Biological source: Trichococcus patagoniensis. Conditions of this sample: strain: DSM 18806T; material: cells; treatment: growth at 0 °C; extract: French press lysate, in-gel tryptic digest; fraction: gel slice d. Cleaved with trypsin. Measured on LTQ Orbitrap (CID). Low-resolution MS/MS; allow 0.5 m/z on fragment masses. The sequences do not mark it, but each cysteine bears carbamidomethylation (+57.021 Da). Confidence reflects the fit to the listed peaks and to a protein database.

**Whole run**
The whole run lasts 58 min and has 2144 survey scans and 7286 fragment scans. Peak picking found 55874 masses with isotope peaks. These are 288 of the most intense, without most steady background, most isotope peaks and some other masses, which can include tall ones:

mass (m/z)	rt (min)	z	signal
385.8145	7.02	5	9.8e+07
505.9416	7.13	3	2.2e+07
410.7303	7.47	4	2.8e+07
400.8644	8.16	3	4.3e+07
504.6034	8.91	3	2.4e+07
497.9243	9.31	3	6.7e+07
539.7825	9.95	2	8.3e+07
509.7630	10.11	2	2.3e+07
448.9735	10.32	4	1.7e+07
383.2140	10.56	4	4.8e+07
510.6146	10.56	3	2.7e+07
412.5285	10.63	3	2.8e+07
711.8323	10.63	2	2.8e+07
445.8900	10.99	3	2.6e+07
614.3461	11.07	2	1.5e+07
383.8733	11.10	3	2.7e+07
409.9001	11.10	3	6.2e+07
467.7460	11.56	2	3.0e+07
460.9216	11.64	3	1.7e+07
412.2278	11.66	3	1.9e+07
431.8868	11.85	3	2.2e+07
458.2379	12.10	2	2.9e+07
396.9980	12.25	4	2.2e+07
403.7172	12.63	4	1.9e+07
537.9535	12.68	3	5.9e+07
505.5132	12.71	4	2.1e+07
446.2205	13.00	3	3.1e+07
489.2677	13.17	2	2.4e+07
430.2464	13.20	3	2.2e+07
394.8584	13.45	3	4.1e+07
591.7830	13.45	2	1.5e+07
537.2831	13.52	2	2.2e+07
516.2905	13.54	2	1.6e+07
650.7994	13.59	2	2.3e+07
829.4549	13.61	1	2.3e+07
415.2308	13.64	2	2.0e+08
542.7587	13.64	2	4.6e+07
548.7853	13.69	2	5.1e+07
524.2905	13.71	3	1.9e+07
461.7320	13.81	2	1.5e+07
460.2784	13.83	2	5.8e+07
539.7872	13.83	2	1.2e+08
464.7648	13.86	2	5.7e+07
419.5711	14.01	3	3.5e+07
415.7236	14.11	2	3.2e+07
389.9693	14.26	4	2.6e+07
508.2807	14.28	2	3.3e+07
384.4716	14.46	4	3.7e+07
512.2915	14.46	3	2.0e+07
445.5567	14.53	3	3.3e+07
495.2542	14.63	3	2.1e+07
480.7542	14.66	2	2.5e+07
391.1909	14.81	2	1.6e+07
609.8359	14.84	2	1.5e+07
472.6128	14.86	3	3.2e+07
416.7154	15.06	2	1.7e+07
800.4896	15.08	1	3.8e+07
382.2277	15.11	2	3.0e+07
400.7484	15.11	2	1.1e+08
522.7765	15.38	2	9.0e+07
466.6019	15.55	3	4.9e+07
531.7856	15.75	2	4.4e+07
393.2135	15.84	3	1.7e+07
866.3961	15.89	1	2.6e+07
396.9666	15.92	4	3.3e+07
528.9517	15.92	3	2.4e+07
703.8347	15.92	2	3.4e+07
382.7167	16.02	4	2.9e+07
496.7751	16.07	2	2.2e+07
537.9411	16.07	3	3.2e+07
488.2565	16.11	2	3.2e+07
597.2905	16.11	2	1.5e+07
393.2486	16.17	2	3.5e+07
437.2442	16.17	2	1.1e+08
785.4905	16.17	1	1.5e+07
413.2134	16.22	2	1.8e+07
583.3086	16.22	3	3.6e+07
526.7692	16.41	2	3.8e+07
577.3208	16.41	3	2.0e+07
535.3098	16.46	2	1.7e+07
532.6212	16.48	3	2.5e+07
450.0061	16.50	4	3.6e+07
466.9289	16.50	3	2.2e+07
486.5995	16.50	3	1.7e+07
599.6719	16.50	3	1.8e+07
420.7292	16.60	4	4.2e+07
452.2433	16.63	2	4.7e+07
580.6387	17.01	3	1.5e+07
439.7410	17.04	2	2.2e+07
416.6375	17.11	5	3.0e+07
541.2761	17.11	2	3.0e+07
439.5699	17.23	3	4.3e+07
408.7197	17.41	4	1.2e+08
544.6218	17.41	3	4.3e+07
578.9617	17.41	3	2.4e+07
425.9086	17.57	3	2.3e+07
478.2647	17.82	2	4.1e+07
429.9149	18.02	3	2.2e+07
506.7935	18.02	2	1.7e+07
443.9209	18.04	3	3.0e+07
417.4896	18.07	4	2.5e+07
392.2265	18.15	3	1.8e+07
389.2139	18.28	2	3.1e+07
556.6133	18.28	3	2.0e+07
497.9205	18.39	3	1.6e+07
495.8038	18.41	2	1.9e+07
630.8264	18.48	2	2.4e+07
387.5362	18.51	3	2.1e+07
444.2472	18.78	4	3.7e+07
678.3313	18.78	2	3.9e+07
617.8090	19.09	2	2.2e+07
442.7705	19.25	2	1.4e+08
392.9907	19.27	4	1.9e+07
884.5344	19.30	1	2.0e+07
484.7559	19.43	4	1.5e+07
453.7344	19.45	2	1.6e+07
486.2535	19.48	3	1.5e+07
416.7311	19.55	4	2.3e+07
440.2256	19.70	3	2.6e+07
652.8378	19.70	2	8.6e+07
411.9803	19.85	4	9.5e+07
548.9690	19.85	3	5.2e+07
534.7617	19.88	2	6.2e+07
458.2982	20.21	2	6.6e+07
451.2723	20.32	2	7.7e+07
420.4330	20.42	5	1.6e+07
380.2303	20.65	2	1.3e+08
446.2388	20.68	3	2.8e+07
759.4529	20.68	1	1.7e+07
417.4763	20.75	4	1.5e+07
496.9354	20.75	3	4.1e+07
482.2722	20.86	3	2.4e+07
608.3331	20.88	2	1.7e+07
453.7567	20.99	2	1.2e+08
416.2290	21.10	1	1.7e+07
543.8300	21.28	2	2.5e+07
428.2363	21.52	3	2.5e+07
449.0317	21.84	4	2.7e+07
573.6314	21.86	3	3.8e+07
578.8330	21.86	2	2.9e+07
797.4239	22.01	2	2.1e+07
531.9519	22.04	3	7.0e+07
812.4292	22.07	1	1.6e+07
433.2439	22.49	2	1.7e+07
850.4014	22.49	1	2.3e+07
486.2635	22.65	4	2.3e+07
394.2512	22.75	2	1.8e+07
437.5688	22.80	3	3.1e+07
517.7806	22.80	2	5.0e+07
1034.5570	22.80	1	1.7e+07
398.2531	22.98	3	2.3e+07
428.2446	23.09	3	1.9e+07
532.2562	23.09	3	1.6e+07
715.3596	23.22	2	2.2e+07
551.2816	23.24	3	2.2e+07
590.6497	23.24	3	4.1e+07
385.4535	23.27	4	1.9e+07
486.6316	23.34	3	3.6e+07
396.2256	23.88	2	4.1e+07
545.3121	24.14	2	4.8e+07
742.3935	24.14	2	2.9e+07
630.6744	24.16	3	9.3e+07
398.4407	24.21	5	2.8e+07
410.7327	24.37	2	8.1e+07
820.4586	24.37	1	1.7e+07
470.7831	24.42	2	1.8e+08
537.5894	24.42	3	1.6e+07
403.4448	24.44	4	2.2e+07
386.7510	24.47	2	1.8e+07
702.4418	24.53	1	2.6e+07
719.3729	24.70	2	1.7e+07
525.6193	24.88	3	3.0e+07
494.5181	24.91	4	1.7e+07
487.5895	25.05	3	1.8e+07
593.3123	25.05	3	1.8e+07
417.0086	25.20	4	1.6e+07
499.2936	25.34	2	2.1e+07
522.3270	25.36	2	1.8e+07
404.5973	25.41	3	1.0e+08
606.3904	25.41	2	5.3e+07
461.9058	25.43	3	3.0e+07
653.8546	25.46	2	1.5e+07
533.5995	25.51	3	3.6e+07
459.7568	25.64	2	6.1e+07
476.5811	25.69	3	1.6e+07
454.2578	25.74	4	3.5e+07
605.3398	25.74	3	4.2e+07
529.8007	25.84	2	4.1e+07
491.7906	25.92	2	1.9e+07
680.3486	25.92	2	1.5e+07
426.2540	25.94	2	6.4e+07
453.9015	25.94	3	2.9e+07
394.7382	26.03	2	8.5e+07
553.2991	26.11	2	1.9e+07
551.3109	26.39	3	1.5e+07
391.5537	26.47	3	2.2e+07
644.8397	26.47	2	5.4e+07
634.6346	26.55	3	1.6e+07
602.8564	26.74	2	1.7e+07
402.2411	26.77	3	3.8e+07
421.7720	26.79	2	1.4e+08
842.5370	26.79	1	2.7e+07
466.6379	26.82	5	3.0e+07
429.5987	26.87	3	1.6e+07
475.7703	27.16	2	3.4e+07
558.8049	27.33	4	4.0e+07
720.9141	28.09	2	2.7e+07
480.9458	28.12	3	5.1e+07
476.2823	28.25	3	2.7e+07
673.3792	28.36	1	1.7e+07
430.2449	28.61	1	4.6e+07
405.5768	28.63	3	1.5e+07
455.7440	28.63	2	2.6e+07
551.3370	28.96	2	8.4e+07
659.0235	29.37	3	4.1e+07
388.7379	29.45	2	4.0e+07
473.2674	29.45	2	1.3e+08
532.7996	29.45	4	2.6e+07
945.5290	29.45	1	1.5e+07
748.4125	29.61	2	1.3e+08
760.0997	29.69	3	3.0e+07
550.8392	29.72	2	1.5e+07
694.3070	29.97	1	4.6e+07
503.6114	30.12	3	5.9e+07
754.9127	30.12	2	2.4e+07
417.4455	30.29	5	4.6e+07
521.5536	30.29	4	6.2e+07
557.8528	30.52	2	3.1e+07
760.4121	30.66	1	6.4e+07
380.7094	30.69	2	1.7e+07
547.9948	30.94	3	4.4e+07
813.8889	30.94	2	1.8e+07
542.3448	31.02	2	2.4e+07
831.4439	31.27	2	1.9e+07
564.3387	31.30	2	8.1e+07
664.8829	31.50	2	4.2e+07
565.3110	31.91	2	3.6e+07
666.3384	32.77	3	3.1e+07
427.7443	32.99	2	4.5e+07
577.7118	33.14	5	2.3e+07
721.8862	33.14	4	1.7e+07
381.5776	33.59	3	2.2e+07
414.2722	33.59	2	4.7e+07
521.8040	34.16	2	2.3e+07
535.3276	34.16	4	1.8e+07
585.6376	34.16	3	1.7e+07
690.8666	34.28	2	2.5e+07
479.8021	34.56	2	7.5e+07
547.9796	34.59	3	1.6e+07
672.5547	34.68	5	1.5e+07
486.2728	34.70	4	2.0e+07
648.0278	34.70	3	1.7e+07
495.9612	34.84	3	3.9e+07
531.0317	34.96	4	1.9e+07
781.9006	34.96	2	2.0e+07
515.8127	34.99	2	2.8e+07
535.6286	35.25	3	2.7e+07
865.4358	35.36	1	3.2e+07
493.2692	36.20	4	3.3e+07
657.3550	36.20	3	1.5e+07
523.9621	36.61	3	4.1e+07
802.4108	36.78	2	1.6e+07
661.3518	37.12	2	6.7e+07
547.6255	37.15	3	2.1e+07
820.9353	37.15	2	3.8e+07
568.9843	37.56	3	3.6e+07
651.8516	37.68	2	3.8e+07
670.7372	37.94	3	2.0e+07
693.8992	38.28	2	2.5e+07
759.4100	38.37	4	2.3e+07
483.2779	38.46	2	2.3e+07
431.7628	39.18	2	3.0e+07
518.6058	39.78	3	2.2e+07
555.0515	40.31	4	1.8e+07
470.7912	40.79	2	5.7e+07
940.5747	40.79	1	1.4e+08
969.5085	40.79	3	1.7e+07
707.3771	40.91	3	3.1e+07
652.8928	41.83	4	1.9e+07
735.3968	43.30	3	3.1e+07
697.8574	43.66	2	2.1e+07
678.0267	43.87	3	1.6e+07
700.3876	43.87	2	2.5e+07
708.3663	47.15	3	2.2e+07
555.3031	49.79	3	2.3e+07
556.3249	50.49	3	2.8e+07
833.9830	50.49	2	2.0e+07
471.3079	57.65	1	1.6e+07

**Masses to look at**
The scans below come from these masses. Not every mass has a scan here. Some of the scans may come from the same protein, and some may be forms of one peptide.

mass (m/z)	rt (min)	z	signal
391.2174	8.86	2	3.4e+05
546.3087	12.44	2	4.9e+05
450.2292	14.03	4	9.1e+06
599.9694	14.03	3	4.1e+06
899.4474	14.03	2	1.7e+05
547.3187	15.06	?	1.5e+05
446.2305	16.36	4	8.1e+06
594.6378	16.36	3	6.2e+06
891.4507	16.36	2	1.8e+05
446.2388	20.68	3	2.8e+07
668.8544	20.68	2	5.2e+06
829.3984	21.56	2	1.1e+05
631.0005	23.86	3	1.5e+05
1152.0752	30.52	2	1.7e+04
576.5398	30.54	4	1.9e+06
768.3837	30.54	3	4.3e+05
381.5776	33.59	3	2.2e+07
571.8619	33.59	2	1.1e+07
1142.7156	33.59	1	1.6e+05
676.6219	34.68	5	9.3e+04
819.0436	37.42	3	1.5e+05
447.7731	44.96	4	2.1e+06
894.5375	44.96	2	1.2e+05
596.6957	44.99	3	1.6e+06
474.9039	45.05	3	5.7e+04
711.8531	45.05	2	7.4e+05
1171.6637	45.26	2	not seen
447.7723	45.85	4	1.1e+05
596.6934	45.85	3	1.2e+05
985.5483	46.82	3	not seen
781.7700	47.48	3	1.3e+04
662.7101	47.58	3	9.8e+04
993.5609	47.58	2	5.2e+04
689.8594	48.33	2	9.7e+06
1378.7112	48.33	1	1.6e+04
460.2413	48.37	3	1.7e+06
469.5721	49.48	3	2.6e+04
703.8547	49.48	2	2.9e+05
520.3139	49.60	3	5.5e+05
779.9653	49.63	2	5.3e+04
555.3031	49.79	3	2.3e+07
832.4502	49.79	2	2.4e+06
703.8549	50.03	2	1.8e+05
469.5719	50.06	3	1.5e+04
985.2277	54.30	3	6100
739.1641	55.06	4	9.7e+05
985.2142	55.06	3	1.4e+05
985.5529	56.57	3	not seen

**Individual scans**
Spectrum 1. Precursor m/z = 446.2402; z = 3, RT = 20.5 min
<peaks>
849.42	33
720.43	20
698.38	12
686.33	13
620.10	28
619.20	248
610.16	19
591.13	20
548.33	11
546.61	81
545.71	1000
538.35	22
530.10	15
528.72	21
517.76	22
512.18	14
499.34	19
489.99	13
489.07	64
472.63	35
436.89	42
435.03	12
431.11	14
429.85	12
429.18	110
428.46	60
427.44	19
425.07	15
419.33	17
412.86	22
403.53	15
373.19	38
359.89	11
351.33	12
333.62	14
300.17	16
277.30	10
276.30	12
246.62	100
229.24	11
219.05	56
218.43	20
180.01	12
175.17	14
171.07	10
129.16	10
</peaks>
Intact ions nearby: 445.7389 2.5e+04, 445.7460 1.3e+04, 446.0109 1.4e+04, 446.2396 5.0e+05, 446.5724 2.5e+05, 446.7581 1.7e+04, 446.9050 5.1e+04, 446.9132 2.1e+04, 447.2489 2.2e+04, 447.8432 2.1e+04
Annotation:
y7 849.42
y8(2+) 489.07
y9(2+) 545.71
y10(2+) 619.20
b9(2+) 517.76
a2 219.05
Peptide call: VFLKYGPNNER [99%]
From: Small ribosomal subunit protein uS8 (rpsH, A0A2T5IPA9)

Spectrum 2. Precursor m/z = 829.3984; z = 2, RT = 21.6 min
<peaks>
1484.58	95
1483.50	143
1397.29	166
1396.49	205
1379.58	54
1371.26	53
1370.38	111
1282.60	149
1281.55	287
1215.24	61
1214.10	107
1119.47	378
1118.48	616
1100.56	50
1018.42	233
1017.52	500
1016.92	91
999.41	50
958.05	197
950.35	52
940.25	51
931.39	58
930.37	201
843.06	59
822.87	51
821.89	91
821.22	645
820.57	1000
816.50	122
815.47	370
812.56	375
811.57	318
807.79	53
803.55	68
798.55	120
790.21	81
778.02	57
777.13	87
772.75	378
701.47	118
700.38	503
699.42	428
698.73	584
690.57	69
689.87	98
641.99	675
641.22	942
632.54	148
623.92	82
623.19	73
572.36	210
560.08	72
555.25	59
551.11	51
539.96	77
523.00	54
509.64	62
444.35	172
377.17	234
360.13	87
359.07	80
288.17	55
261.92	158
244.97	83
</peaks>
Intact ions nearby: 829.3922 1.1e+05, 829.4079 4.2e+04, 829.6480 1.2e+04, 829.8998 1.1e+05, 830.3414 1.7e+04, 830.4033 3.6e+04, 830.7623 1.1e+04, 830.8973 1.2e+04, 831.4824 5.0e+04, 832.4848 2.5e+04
Annotation:
y2 288.17
y4 444.35
y5 572.36
y6 700.38
y7 815.47
y8 930.37
y9 1017.52
y10 1118.48
y11 1281.55
y12 1396.49
y12(2+) 698.73
y13(2+) 772.75
b2 261.92
b3 377.17
b4 539.96
b5 641.22
b7 843.06
b8 958.05
b12 1370.38
b13 1483.50
y5-NH3 555.25
y9-H2O 999.41
y10-H2O 1100.56
y11-H2O(2+) 632.54
y12-NH3 1379.58
y12-H2O(2+) 689.87
b2-NH3 244.97
b3-H2O 359.07
b3-NH3 360.13
b4-NH3 523.00
b5-H2O 623.19
b8-H2O 940.25
p-H2O(2+) 820.57
p-NH3(2+) 821.22
y6+i 701.47
y7+i 816.50
y8+i 931.39
y9+i 1018.42
y10+i 1119.47
y11+i 1282.60
b12+i 1371.26
y12+i 1397.29
b13+i 1484.58
Peptide call: NFDYTSDDKQGVIR [99%]
From: Small ribosomal subunit protein uS8 (rpsH, A0A2T5IPA9)

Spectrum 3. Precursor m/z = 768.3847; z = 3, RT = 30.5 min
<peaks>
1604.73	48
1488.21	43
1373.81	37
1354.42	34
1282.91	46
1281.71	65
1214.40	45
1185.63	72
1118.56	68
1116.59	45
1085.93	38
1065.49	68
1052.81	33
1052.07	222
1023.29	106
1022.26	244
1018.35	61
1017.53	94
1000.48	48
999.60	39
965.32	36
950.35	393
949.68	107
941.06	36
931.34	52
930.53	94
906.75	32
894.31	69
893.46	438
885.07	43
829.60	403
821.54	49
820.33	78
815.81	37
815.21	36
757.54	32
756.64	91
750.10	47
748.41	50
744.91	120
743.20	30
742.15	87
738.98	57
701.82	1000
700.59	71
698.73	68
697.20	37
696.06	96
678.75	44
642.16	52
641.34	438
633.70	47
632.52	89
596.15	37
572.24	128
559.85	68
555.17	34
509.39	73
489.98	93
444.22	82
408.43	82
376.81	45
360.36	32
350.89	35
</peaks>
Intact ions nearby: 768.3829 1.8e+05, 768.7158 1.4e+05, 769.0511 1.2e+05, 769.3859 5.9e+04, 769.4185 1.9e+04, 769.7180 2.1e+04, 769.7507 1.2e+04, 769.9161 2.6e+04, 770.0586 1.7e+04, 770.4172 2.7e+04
Against scan 2, this peptide measures about 645.35 Da heavier. The peaks in common include that scan's y4, y5, y6, y9, y10 and y11. Moved by the same mass: that scan's b3 to 1022.26 (b9 here), b4 to 1185.63 (b10 here).
Annotation:
y4 444.22
y5 572.24
y6 700.59
y6(2+) 350.89
y7(2+) 408.43
y9 1017.53
y10 1118.56
y10(2+) 559.85
y11 1281.71
y11(2+) 641.34
y14(2+) 829.60
y15(2+) 893.46
y16(2+) 950.35
y18(2+) 1052.07
y18(3+) 701.82
y19(2+) 1116.59
b9 1022.26
b10 1185.63
b12 1373.81
y11-H2O(2+) 632.52
y18-H2O(3+) or y18-NH3(3+) 696.06
b13(2+) or y19(3+) 744.91
y8 or b16(2+) 930.53
y9+i 1018.35
b9+i 1023.29
Peptide call: AEGFIKNFDYTSDDKQGVIR [99%]
From: Small ribosomal subunit protein uS8 (rpsH, A0A2T5IPA9)

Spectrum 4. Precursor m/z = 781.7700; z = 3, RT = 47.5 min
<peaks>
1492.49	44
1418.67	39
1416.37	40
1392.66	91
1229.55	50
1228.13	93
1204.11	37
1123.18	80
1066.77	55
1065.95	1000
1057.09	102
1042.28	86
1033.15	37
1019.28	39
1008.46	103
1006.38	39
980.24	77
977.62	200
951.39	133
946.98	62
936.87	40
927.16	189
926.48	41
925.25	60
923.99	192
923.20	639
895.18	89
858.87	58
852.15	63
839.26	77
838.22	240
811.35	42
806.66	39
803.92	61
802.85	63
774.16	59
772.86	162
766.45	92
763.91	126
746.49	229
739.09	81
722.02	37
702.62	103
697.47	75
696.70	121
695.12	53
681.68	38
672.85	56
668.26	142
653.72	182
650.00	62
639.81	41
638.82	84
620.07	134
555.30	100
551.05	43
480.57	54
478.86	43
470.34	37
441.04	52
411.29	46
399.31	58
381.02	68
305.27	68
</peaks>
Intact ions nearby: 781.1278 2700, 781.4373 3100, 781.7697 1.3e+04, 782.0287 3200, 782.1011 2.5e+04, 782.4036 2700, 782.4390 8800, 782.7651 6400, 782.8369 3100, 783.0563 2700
Annotation:
y13 1392.66
y13(2+) 696.70
y14(2+) 746.49
y15(2+) 802.85
y16(2+) 838.22
y17(2+) 895.18
y18(2+) 923.20
y19(2+) 980.24
y20(2+) 1008.46
y21(2+) 1065.95
b6 555.30
b7 668.26
b8 739.09
b10 951.39
y21-H2O(2+) 1057.09
y12(2+) or y19(3+) 653.72
Peptide call: VLN[Deamidated]GLGIAIVSTSEGVITDKEAR [85%]; something else [15%]
From: Small ribosomal subunit protein uS8 (rpsH, A0A2T5IPA9)

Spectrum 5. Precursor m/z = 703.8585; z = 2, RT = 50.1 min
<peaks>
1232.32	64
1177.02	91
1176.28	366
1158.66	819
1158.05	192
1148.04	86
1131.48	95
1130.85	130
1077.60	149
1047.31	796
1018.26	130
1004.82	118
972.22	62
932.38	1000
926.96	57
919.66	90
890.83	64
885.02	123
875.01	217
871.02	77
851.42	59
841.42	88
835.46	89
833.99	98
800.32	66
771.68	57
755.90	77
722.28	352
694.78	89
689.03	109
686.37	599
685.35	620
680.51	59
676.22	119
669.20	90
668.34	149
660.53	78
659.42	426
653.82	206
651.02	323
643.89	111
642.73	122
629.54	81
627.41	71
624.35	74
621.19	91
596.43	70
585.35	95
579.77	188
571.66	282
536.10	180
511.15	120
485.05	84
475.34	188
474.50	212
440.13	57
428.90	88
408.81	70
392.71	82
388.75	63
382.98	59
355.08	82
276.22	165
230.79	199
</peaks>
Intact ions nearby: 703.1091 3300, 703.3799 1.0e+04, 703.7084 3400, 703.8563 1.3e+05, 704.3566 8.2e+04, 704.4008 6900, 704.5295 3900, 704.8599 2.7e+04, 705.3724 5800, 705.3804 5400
Annotation:
y2 276.22
y4 536.10
y5 651.02
y6 722.28
y7 835.46
y8 932.38
y9 1047.31
y10 1176.28
b2 230.79
b6 685.35
b8 871.02
b9 1018.26
b10 1131.48
b11 1232.32
p-H2O(2+) 694.78
Peptide call: VMT[Formyl]DPIADFLTR [90%]
From: Small ribosomal subunit protein uS8 (rpsH, A0A2T5IPA9)

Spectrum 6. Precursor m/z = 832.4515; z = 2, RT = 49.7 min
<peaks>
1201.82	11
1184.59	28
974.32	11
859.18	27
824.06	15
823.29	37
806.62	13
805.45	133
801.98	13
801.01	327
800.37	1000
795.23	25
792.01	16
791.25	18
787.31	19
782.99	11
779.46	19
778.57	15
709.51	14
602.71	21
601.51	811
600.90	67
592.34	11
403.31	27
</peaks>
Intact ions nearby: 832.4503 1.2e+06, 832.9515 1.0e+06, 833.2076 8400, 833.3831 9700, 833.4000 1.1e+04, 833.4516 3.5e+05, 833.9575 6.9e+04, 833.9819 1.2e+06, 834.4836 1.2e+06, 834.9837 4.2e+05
Annotation:
y6 805.45
y10(2+) 601.51
b8 859.18
y10-NH3 1184.59
p-H2O(2+) 823.29
y6+i 806.62
Peptide call: VM[Oxidation]TDPIADFLTRIR [90%]
From: Small ribosomal subunit protein uS8 (rpsH, A0A2T5IPA9)

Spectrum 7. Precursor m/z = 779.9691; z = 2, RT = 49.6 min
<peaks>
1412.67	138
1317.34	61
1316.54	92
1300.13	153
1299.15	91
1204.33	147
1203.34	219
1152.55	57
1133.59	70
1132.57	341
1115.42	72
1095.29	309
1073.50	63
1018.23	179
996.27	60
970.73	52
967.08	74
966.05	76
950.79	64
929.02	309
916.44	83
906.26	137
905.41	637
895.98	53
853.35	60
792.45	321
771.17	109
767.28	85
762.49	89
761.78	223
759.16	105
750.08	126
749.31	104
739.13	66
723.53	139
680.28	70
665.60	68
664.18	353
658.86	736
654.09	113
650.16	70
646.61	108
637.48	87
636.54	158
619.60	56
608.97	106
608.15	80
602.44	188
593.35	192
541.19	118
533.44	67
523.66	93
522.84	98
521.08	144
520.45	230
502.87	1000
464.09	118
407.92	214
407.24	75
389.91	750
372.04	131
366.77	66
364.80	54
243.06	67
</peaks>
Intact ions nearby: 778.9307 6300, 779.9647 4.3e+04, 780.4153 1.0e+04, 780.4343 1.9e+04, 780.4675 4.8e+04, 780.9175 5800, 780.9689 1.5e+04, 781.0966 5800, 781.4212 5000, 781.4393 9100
Annotation:
y3 407.24
y4 464.09
y5 593.35
y6 664.18
y7 792.45
y8 905.41
y10 1132.57
y11(2+) 602.44
y12 1316.54
y12(2+) 658.86
y13(2+) 723.53
b5 541.19
b6 654.09
b7 767.28
b10 1095.29
b11 1152.55
b13 1412.67
y10-NH3 1115.42
b7-H2O 749.31
p-H2O(2+) 771.17
y8+i 906.26
y10+i 1133.59
Peptide call: LEIANILKAEGFIK [99%]
From: Small ribosomal subunit protein uS8 (rpsH, A0A2T5IPA9)

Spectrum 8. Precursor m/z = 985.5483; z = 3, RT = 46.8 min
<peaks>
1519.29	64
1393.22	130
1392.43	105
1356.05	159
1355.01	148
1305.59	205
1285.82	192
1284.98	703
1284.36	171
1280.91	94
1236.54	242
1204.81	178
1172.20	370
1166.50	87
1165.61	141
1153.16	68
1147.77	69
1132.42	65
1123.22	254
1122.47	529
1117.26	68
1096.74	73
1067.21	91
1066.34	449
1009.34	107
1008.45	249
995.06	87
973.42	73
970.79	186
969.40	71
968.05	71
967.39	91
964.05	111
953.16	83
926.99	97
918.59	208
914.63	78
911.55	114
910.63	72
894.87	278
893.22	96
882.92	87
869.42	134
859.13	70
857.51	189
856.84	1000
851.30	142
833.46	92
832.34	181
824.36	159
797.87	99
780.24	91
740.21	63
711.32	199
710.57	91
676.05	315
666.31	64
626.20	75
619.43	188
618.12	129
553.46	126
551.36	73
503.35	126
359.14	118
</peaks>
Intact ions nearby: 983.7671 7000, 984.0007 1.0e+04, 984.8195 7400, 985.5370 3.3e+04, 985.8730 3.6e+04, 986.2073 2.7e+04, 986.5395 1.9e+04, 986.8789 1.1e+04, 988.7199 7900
Relative to scan 4, this peptide measures about 611.33 Da heavier. Shared peaks include that scan's y17(2+), y20(2+) and y21(2+).
Annotation:
y4 503.35
y5 618.12
y7 832.34
y12 1305.59
y17(2+) 894.87
y20(2+) 1008.45
y21(2+) 1066.34
y22(2+) 1122.47
y23(2+) 1172.20
y24(2+) 1236.54
y25(2+) 1284.98
y25(3+) 856.84
b7 711.32
b8 824.36
b14(2+) 676.05
b27(2+) 1355.01
y18-H2O(2+) 914.63
b19-H2O(2+) 910.63
a4 359.14
y7+i 833.46
Peptide call: TGDIPKVLN[Deamidated]GLGIAIVSTSEGVITDKEAR [90%]
From: Small ribosomal subunit protein uS8 (rpsH, A0A2T5IPA9)

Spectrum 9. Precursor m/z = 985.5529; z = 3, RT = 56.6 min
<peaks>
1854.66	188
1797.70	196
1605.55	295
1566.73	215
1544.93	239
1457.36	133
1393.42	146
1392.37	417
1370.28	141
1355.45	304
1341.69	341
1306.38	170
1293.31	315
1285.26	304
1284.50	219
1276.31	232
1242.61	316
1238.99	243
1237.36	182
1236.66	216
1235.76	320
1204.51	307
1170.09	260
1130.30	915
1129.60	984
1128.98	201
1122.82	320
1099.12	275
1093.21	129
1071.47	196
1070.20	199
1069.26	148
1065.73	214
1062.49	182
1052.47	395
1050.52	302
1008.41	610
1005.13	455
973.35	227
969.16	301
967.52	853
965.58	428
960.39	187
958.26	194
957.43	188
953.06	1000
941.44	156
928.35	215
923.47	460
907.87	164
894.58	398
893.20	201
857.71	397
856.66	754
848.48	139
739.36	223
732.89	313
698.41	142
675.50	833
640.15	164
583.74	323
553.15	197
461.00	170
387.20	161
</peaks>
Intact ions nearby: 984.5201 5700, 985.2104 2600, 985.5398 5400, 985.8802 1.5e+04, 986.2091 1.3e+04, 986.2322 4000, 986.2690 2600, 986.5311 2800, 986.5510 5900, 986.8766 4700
The same precursor as scan 8, but 10 min later. Recurring here: scan 8's b27(2+), y20(2+), y22(2+) and y25(2+).
Annotation:
y11 1204.51
y18(2+) 923.47
y20(2+) 1008.41
y22(2+) 1122.82
y25(2+) 1284.50
y26(2+) 1341.69
b4 387.20
b12(2+) 583.74
b15(2+) 732.89
b22(2+) 1062.49
b27(2+) 1355.45
b16-H2O 1544.93
y26(3+) or y17(2+) 894.58
Peptide call: TGDIPKVLN[Deamidated]GLGIAIVSTSEGVITDKEAR [65%]; TGDIPKVLNGLGIAIVSTSEGVITDKEAR with an M+1 precursor [30%]
Deamidation and a 13C precursor both add about 1 Da.
From: Small ribosomal subunit protein uS8 (rpsH, A0A2T5IPA9)

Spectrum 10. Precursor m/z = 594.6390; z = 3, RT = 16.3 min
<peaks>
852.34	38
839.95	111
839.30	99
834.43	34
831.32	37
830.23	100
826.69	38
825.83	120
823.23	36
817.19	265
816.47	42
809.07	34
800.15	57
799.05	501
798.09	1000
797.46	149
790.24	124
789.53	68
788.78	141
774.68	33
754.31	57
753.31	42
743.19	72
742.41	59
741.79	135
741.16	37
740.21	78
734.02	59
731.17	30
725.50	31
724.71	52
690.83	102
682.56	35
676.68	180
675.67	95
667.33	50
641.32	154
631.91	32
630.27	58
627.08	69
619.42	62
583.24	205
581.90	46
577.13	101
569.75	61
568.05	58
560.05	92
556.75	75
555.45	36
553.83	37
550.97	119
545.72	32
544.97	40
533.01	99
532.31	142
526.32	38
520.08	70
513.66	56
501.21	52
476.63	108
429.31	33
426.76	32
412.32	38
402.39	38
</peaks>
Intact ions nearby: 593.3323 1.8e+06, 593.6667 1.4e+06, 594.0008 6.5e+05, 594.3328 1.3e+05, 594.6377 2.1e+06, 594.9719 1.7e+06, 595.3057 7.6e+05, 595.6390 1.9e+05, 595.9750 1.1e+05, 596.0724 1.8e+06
Annotation:
y5 501.21
y6 630.27
y12(2+) 676.68
y13(2+) 741.79
b8(2+) 476.63
b10(2+) 577.13
b11(2+) 641.32
b12(2+) 690.83
Peptide call: NANMVRHESLEVPASK [99%]
From: Small ribosomal subunit protein uS8 (rpsH, A0A2T5IPA9)

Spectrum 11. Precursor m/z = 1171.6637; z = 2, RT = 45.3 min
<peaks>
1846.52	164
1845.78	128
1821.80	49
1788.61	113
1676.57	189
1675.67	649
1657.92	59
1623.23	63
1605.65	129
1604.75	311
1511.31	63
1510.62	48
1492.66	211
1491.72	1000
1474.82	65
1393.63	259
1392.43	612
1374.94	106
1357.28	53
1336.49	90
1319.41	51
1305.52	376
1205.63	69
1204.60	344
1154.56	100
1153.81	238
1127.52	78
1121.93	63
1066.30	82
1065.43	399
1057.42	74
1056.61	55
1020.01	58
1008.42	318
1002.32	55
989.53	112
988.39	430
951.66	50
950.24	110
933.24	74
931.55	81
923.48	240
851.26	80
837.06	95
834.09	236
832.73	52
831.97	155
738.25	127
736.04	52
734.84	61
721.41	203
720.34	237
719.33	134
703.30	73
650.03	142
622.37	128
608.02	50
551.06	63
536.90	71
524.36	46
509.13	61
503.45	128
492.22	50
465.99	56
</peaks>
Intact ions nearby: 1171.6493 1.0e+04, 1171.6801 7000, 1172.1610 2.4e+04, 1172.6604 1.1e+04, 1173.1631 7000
Against scan 4, this peptide measures about 0.98 Da lighter. The peaks in common include that scan's y13, y18(2+) and y20(2+).
Annotation:
y4 503.45
y6 719.33
y8 931.55
y9 988.39
y11 1204.60
y12 1305.52
y13 1392.43
y14 1491.72
y15 1604.75
y16 1675.67
y17 1788.61
y18 1845.78
y18(2+) 923.48
y20(2+) 1008.42
y21(2+) 1065.43
y22(2+) 1121.93
b8 738.25
b9 851.26
b10 950.24
b16 1510.62
y16-H2O 1657.92
y21-H2O(2+) 1056.61
b8-H2O 720.34
b14-H2O 1336.49
b19-H2O 1821.80
y9+i 989.53
y11+i 1205.63
y15+i 1605.65
y16+i 1676.57
Peptide call: VLNGLGIAIVSTSEGVITDKEAR [99%]
From: Small ribosomal subunit protein uS8 (rpsH, A0A2T5IPA9)

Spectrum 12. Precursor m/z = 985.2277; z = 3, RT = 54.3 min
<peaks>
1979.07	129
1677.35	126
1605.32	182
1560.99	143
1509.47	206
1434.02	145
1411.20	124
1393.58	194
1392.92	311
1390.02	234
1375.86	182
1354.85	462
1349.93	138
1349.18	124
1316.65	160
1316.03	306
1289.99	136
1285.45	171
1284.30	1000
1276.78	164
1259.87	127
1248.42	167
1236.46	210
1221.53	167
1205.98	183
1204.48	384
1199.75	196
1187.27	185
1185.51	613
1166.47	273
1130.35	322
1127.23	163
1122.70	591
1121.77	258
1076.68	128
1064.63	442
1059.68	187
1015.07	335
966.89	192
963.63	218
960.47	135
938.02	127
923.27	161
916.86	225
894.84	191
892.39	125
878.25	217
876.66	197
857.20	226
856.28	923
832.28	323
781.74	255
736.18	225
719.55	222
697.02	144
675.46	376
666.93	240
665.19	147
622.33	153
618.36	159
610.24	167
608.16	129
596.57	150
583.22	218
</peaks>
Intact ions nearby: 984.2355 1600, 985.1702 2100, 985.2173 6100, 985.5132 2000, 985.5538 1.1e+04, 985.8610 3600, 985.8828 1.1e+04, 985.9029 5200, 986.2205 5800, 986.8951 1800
Compared with scan 8, the neutral mass is about 0.96 Da lighter. Recurring here: scan 8's b27(2+), y5 and y7.
Annotation:
y5 618.36
y6 719.55
y7 832.28
y11 1204.48
y13 1392.92
y13(2+) 697.02
y25(2+) 1284.30
b14 1349.93
b14(2+) 675.46
b27(2+) 1354.85
b16(2+) or y23(3+) 781.74
Peptide call: TGDIPKVLNGLGIAIVSTSEGVITDKEAR [90%]
From: Small ribosomal subunit protein uS8 (rpsH, A0A2T5IPA9)

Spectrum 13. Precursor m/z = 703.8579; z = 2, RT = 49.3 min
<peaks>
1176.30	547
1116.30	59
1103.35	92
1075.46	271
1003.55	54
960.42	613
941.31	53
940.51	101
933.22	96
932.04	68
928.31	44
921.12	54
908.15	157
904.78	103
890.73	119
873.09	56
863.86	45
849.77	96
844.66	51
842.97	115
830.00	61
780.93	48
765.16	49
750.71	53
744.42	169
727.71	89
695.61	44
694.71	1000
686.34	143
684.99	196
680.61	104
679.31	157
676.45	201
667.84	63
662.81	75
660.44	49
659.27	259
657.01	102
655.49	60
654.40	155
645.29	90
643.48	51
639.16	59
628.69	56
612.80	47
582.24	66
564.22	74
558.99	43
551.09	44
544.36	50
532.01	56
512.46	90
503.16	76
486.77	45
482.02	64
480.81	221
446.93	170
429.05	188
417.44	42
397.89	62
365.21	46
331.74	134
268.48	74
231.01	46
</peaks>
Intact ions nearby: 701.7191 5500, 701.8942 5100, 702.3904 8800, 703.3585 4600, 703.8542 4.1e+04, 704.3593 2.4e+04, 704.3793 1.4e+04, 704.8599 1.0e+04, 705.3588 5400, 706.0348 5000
Annotation:
y4 564.22
y5 679.31
y8 960.42
y8(2+) 480.81
y9 1075.46
y10 1176.30
y11(2+) 654.40
b2 231.01
b3 331.74
b4 446.93
b6 657.01
b8 842.97
b10 1103.35
y11-H2O(2+) 645.29
b4-H2O 429.05
b6-H2O 639.16
p-H2O(2+) 694.71
Peptide call: VMTDPIADFLT[Formyl]R [85%]; something else [15%]
From: Small ribosomal subunit protein uS8 (rpsH, A0A2T5IPA9)

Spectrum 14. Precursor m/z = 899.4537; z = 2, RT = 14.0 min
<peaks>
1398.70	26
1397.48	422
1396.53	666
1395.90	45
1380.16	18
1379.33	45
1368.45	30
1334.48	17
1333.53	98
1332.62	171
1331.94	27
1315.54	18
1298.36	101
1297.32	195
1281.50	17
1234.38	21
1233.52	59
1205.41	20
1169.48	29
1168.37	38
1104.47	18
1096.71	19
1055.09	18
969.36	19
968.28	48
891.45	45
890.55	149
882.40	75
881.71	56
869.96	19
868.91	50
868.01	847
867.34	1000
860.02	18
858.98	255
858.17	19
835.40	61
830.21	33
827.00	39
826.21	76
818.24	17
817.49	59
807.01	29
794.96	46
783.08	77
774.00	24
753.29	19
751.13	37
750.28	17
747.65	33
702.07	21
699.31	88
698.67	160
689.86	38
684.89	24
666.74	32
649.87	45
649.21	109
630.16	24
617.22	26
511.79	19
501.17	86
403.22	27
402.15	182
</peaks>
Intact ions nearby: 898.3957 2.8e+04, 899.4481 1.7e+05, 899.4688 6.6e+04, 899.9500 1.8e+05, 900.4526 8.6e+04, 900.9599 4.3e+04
Relative to scan 10, the neutral mass is about 16.00 Da heavier. Recurring here: that scan's y5 and y6. Shifted by that mass, divided by the ion's charge: that scan's b11(2+) to 649.21, b12(2+) to 698.67.
Annotation:
y4 402.15
y5 501.17
y6 630.16
y14(2+) 807.01
b6 702.07
b8 968.28
b10 1168.37
b11 1297.32
b11(2+) 649.21
b12 1396.53
b12(2+) 698.67
p-H2O(2+) 890.55
y4+i 403.22
b8+i 969.36
b10+i 1169.48
b11+i 1298.36
b12+i 1397.48
Peptide call: NANM[Oxidation]VRHESLEVPASK [99%]
From: Small ribosomal subunit protein uS8 (rpsH, A0A2T5IPA9)

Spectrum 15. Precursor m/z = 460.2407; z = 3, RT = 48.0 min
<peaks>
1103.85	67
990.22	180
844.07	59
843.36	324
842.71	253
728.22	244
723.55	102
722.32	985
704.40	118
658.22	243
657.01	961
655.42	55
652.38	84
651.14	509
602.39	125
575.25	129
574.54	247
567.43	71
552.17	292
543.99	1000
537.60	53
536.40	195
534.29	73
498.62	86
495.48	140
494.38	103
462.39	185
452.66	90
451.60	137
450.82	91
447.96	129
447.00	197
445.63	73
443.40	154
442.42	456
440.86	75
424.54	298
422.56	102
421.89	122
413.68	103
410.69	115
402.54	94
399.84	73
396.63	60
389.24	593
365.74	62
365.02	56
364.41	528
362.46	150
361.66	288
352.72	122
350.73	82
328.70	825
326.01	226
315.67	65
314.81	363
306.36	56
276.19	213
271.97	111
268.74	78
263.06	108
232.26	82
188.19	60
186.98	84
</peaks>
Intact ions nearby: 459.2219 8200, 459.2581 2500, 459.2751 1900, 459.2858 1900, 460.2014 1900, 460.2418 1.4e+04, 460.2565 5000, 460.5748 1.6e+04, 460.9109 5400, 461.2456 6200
Compared with scan 13, this peptide measures about 28.00 Da lighter. Recurring here: scan 13's b4, b6 and b8. Moved by the same mass: scan 13's y4 to 536.40, y5 to 651.14.
Annotation:
y2 276.19
y3 389.24
y4 536.40
y4(2+) 268.74
y5 651.14
y5(2+) 326.01
y6 722.32
y6(2+) 361.66
y10(2+) 574.54
b4 447.00
b5 543.99
b6 657.01
b6(2+) 328.70
b7 728.22
b7(2+) 364.41
b8 843.36
b8(2+) 422.56
b9 990.22
b9(2+) 495.48
b10(2+) 552.17
y6-H2O(2+) 352.72
Peptide call: VMTDPIADFLTR [99%]
From: Small ribosomal subunit protein uS8 (rpsH, A0A2T5IPA9)

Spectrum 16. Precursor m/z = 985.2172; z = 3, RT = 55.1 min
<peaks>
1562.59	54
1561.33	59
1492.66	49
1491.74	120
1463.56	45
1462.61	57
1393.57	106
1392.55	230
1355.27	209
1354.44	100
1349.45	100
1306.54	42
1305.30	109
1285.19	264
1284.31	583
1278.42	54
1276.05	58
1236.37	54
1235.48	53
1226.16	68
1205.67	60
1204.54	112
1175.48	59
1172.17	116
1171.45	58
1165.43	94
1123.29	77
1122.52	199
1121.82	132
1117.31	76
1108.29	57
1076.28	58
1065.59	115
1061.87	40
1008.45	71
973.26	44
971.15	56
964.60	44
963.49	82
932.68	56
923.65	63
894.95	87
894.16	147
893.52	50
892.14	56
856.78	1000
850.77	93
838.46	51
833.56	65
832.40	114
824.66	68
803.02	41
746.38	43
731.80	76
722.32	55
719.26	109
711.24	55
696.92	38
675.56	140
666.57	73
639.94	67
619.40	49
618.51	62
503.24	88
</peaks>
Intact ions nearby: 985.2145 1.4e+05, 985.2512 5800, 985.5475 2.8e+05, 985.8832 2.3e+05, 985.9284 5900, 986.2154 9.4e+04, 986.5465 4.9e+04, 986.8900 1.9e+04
Same precursor as scan 12. The peaks in common include scan 12's b14(2+), b27(2+), y6, y7, y11, y13, y13(2+) and y25(2+).
Annotation:
y4 503.24
y6 719.26
y7 832.40
y11 1204.54
y12 1305.30
y13 1392.55
y13(2+) 696.92
y14 1491.74
y14(2+) 746.38
y15(2+) 803.02
y16(2+) 838.46
y18(2+) 923.65
y20(2+) 1008.45
y21(2+) 1065.59
y22(2+) 1122.52
y25(2+) 1284.31
y25(3+) 856.78
y26(3+) 894.16
b7 711.24
b12 1165.43
b13(2+) 639.94
b14 1349.45
b14(2+) 675.56
b15 1462.61
b15(2+) 731.80
b25(2+) 1226.16
b27(2+) 1354.44
y7+i 833.56
y11+i 1205.67
y13+i 1393.57
b15+i 1463.56
y14+i 1492.66
Peptide call: TGDIPKVLNGLGIAIVSTSEGVITDKEAR [99%]
From: Small ribosomal subunit protein uS8 (rpsH, A0A2T5IPA9)

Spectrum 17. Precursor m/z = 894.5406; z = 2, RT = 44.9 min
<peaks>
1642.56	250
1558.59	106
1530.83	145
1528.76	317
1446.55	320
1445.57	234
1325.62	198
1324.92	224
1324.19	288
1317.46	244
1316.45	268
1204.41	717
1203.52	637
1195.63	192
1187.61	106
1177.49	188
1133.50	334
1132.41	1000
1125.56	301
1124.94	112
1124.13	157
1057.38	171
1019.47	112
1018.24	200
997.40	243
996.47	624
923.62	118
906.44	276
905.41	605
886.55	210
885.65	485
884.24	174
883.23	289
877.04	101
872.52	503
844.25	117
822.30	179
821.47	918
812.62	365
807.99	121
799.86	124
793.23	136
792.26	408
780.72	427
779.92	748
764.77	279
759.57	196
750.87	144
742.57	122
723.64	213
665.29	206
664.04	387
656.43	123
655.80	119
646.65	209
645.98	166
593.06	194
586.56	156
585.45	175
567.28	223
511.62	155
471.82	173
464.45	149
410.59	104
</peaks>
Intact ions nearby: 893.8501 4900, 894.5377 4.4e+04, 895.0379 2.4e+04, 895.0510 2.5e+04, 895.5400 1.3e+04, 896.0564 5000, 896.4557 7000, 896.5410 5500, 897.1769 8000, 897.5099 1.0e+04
Compared with scan 7, the neutral mass is about 229.14 Da heavier. Shared peaks include scan 7's y5, y6, y7, y8, y10 and y12. Moved by the same mass: that scan's b6 to 883.23 (b8 here), b7 to 996.47 (b9 here).
Annotation:
y5 593.06
y6 664.04
y7 792.26
y8 905.41
y9 1018.24
y10 1132.41
y11 1203.52
y12 1316.45
y13 1445.57
y14 1558.59
y14(2+) 779.92
b6 656.43
b8 883.23
b9 996.47
b11 1195.63
b14 1528.76
b14(2+) 764.77
b15(2+) 821.47
b11-H2O 1177.49
b5-H2O or y10(2+) 567.28
p-H2O(2+) 885.65
y7+i 793.23
b8+i 884.24
y8+i 906.44
b9+i 997.40
y10+i 1133.50
y12+i 1317.46
Peptide call: TKLEIANILKAEGFIK [99%]
From: Small ribosomal subunit protein uS8 (rpsH, A0A2T5IPA9)

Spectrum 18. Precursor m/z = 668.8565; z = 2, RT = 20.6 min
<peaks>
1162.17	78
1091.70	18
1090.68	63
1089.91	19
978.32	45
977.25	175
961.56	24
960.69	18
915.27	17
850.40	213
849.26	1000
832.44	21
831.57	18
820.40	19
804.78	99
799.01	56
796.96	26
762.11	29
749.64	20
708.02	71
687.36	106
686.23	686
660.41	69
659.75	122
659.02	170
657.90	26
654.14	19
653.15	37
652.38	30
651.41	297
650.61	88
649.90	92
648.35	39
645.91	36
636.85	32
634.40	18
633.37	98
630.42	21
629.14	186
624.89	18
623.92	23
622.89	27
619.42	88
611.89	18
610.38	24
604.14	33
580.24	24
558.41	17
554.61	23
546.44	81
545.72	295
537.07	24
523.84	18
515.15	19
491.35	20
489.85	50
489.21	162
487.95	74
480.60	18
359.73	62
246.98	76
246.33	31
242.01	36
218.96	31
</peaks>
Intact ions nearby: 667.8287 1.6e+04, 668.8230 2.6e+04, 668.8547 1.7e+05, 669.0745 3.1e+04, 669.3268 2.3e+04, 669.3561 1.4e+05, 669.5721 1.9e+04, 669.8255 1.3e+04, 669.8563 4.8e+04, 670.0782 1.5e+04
The same neutral mass as scan 1, at another charge and at about the same time. The peaks in common include that scan's y7, y8(2+), y9(2+) and y10(2+).
Annotation:
y5 629.14
y6 686.23
y7 849.26
y8 977.25
y8(2+) 489.21
y9(2+) 545.72
y10(2+) 619.42
b2 246.98
b5 651.41
b5-H2O 633.37
a2 218.96
p-H2O(2+) 659.75
b5-H2O+i 634.40
b5+i 652.38
y6+i 687.36
y7+i 850.40
y8+i 978.32
Peptide call: VFLKYGPNNER [99%]
From: Small ribosomal subunit protein uS8 (rpsH, A0A2T5IPA9)

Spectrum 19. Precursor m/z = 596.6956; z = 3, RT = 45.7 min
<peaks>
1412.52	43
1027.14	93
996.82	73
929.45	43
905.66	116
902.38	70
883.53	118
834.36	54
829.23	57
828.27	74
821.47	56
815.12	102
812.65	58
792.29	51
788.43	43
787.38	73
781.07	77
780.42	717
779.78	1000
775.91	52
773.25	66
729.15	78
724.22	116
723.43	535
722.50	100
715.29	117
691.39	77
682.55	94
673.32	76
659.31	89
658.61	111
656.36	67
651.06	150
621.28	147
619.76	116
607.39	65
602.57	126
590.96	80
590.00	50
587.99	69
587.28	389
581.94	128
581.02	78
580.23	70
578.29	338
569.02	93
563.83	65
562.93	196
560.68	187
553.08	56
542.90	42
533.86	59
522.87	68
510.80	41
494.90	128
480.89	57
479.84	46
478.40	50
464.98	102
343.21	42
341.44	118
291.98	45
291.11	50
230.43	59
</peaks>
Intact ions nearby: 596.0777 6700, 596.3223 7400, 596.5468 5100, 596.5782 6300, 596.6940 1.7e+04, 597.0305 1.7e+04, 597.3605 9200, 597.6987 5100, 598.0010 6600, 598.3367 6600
Same neutral mass as scan 17, at another charge. The peaks in common include scan 17's b6, b8, b15(2+), y7, y8 and y14(2+).
Annotation:
y7 792.29
y8 905.66
y11(2+) 602.57
y12(2+) 659.31
y13(2+) 723.43
y14(2+) 779.78
b3 343.21
b6 656.36
b8 883.53
b10(2+) 562.93
b13(2+) 691.39
b15(2+) 821.47
b13-H2O(2+) 682.55
b15-H2O(2+) 812.65
p-H2O(3+) 590.96
Peptide call: TKLEIANILKAEGFIK [99%]
From: Small ribosomal subunit protein uS8 (rpsH, A0A2T5IPA9)

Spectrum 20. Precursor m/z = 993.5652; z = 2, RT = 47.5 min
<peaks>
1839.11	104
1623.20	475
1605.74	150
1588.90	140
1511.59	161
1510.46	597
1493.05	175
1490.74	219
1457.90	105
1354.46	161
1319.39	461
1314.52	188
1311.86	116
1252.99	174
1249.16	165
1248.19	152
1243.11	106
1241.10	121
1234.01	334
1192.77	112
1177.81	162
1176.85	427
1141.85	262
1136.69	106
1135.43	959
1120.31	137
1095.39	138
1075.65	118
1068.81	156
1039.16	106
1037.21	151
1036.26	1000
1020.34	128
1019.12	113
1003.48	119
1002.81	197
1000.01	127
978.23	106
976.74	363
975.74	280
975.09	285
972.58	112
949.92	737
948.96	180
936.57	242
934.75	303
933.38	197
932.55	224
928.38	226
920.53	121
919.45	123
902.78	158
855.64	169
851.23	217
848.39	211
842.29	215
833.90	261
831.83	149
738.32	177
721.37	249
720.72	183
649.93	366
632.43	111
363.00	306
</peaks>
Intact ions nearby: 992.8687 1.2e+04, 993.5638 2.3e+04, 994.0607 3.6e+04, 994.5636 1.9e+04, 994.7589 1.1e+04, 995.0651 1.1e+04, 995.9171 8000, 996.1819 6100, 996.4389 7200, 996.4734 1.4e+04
Against scan 11, this peptide measures about 356.20 Da lighter. The peaks in common include scan 11's b8, b9 and b16. Shifted by that mass: scan 11's y6 to 363.00 (y3 here), y11 to 848.39 (y8 here), y13 to 1036.26 (y10 here), y14 to 1135.43 (y11 here), y16 to 1319.39 (y13 here).
Annotation:
y3 363.00
y8 848.39
y10 1036.26
y11 1135.43
y13 1319.39
b8 738.32
b9 851.23
b14 1354.46
b16 1510.46
b8-NH3 721.37
b11-NH3 1020.34
b17-H2O 1605.74
y10+i 1037.21
b16+i 1511.59
Peptide call: VLNGLGIAIVSTSEGVITDK [90%]
From: Small ribosomal subunit protein uS8 (rpsH, A0A2T5IPA9)

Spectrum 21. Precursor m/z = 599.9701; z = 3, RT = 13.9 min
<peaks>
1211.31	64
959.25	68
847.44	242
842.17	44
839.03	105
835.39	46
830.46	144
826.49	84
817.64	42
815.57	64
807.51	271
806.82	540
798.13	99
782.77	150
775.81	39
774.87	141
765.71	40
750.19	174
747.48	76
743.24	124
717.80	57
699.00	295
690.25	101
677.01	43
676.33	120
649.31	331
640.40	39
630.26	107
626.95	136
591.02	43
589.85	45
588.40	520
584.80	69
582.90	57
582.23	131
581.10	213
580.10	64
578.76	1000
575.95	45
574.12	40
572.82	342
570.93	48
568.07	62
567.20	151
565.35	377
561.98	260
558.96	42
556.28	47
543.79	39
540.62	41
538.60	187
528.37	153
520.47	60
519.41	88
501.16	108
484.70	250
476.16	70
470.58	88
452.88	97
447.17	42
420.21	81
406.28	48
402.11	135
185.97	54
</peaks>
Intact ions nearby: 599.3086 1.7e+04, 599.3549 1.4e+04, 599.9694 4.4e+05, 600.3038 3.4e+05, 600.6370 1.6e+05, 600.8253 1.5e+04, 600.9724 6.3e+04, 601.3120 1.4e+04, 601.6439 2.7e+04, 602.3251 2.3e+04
Same neutral mass as scan 14, in a different charge state and at about the same time. Recurring here: scan 14's b11(2+), b12(2+), y4, y5, y6 and y14(2+).
Annotation:
y4 402.11
y5 501.16
y6 630.26
y7 743.24
y8 830.46
y9 959.25
y11(2+) 626.95
y12(2+) 676.33
y13(2+) 750.19
y14(2+) 806.82
y15(3+) 561.98
b2 185.97
b4 447.17
b7(2+) 420.21
b8(2+) 484.70
b9(2+) 528.37
b10(2+) 584.80
b11(2+) 649.31
b12(2+) 699.00
b13(2+) 747.48
b14(2+) 782.77
b15(2+) 826.49
b9-H2O(2+) 519.41
b12-NH3(2+) or b12-H2O(2+) 690.25
Peptide call: NANM[Oxidation]VRHESLEVPASK [99%]
From: Small ribosomal subunit protein uS8 (rpsH, A0A2T5IPA9)

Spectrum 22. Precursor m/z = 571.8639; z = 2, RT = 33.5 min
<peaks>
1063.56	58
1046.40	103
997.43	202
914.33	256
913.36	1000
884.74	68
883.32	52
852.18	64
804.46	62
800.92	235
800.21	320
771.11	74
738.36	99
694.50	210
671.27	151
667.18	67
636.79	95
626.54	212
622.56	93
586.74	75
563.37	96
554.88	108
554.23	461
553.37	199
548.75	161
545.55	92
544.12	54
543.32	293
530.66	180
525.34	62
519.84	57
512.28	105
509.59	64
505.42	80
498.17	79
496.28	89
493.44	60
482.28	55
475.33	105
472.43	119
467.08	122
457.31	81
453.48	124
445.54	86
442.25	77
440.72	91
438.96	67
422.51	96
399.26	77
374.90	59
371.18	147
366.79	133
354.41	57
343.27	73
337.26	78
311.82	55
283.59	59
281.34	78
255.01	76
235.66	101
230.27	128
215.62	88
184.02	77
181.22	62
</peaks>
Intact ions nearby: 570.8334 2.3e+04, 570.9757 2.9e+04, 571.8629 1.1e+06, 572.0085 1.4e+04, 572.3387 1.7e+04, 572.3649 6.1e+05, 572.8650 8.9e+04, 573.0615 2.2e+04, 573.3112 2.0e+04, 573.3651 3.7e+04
Relative to scan 19, this peptide measures about 645.35 Da lighter. The peaks in common include scan 19's b3 and b8. Shifted by that mass, divided by the ion's charge: scan 19's y14(2+) to 457.31 (y8(2+) here).
Annotation:
y6 671.27
y7 800.21
y8 913.36
y8(2+) 457.31
b2 230.27
b3 343.27
b4 472.43
b8 883.32
y8+i 914.33
Peptide call: TKLEIANILK [90%]
From: Small ribosomal subunit protein uS8 (rpsH, A0A2T5IPA9)

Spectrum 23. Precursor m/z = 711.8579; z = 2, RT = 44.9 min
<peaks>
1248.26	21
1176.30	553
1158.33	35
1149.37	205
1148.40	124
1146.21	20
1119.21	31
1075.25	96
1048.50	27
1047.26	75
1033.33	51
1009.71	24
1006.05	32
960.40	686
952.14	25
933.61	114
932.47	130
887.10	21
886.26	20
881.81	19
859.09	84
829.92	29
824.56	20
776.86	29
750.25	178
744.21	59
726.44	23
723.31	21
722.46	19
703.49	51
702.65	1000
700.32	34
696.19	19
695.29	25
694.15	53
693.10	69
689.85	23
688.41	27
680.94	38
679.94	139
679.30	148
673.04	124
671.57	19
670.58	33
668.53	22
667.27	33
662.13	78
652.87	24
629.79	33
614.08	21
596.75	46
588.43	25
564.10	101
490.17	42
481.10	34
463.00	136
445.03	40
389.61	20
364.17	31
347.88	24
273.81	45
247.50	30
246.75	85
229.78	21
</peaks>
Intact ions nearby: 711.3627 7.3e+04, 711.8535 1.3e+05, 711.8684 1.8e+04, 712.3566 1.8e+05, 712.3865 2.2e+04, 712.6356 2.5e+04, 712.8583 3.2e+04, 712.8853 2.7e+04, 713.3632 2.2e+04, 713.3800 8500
Against scan 5, the neutral mass is about 16.00 Da heavier. The peaks in common include scan 5's y10. Shifted by that mass: that scan's b2 to 246.75, b11 to 1248.26.
Annotation:
y4 564.10
y5 679.30
y6 750.25
y8 960.40
y9 1075.25
y10 1176.30
b2 246.75
b3 347.88
b4 463.00
b6 673.04
b7 744.21
b8 859.09
b10 1119.21
b11 1248.26
y10-H2O 1158.33
b4-H2O 445.03
p-H2O(2+) 702.65
Peptide call: VM[Oxidation]TDPIADFLT[Formyl]R [85%]; something else [15%]
From: Small ribosomal subunit protein uS8 (rpsH, A0A2T5IPA9)

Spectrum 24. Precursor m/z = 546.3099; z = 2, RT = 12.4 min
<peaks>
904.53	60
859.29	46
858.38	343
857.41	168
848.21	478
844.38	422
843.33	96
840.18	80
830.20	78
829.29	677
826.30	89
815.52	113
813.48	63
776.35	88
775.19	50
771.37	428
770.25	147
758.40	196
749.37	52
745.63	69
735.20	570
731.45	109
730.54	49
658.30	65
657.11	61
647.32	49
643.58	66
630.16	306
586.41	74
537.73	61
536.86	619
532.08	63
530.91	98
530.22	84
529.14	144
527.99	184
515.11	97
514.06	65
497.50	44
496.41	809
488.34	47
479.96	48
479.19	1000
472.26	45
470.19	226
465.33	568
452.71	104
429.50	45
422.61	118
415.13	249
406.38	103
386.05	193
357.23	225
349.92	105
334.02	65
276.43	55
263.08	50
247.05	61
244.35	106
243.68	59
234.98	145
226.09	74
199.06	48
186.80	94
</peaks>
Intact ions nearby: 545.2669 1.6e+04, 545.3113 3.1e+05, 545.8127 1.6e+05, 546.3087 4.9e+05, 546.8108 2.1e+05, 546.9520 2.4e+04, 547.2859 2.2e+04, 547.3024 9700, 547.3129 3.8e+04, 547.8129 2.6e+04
Annotation:
y3 357.23
y4 472.26
y6 630.16
y7 758.40
y8 829.29
y8(2+) 415.13
b2 263.08
b3 334.02
b7 735.20
b8 848.21
y2-H2O 226.09
a2 234.98
p-H2O(2+) 536.86
Peptide call: VYAKTGDIPK [99%]
From: Small ribosomal subunit protein uS8 (rpsH, A0A2T5IPA9)

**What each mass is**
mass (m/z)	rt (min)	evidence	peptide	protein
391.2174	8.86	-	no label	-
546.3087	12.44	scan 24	VYAKTGDIPK	rpsH
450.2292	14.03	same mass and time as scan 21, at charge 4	NANM[Oxidation]VRHESLEVPASK	rpsH
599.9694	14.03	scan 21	NANM[Oxidation]VRHESLEVPASK	rpsH
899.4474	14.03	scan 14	NANM[Oxidation]VRHESLEVPASK	rpsH
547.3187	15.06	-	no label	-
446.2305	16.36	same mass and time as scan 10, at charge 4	NANMVRHESLEVPASK	rpsH
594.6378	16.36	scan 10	NANMVRHESLEVPASK	rpsH
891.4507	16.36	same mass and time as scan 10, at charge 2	NANMVRHESLEVPASK	rpsH
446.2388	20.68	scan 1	VFLKYGPNNER	rpsH
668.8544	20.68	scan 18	VFLKYGPNNER	rpsH
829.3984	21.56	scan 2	NFDYTSDDKQGVIR	rpsH
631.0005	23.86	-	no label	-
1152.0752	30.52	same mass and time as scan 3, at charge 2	AEGFIKNFDYTSDDKQGVIR	rpsH
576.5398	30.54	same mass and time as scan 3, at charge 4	AEGFIKNFDYTSDDKQGVIR	rpsH
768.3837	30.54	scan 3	AEGFIKNFDYTSDDKQGVIR	rpsH
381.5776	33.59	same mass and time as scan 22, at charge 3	TKLEIANILK	rpsH
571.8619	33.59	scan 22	TKLEIANILK	rpsH
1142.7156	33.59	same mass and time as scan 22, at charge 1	TKLEIANILK	rpsH
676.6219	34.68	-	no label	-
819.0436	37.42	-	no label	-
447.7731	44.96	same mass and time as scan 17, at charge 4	TKLEIANILKAEGFIK	rpsH
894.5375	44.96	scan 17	TKLEIANILKAEGFIK	rpsH
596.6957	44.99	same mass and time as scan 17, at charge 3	TKLEIANILKAEGFIK	rpsH
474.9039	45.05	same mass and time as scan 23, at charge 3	VM[Oxidation]TDPIADFLT[Formyl]R	rpsH
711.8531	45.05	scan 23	VM[Oxidation]TDPIADFLT[Formyl]R	rpsH
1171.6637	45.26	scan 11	VLNGLGIAIVSTSEGVITDKEAR	rpsH
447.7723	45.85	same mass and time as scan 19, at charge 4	TKLEIANILKAEGFIK	rpsH
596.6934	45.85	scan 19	TKLEIANILKAEGFIK	rpsH
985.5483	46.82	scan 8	TGDIPKVLN[Deamidated]GLGIAIVSTSEGVITDKEAR	rpsH
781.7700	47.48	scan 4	VLN[Deamidated]GLGIAIVSTSEGVITDKEAR	rpsH
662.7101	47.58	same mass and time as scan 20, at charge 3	VLNGLGIAIVSTSEGVITDK	rpsH
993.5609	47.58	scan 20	VLNGLGIAIVSTSEGVITDK	rpsH
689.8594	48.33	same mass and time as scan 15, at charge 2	VMTDPIADFLTR	rpsH
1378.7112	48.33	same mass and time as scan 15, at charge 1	VMTDPIADFLTR	rpsH
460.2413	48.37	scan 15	VMTDPIADFLTR	rpsH
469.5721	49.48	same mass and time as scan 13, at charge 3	VMTDPIADFLT[Formyl]R	rpsH
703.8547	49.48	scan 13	VMTDPIADFLT[Formyl]R	rpsH
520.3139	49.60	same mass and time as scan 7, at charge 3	LEIANILKAEGFIK	rpsH
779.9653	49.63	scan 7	LEIANILKAEGFIK	rpsH
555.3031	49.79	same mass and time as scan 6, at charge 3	VM[Oxidation]TDPIADFLTRIR	rpsH
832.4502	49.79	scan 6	VM[Oxidation]TDPIADFLTRIR	rpsH
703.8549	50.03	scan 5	VMT[Formyl]DPIADFLTR	rpsH
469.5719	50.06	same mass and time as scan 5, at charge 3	VMT[Formyl]DPIADFLTR	rpsH
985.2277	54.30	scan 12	TGDIPKVLNGLGIAIVSTSEGVITDKEAR	rpsH
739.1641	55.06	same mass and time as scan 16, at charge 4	TGDIPKVLNGLGIAIVSTSEGVITDKEAR	rpsH
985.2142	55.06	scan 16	TGDIPKVLNGLGIAIVSTSEGVITDKEAR	rpsH
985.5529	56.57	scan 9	TGDIPKVLN[Deamidated]GLGIAIVSTSEGVITDKEAR (uncertain)	rpsH

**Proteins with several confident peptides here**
- Scans 1, 2, 3, 4, 5, 6, 7, 8, 9, 10, 11, 12, 13, 14, 15, 16, 17, 18, 19, 20, 21, 22, 23 and 24: 13 peptides of Small ribosomal subunit protein uS8 (rpsH, A0A2T5IPA9). These scans cover residues 2-72 and 87-119 of its 132 residues.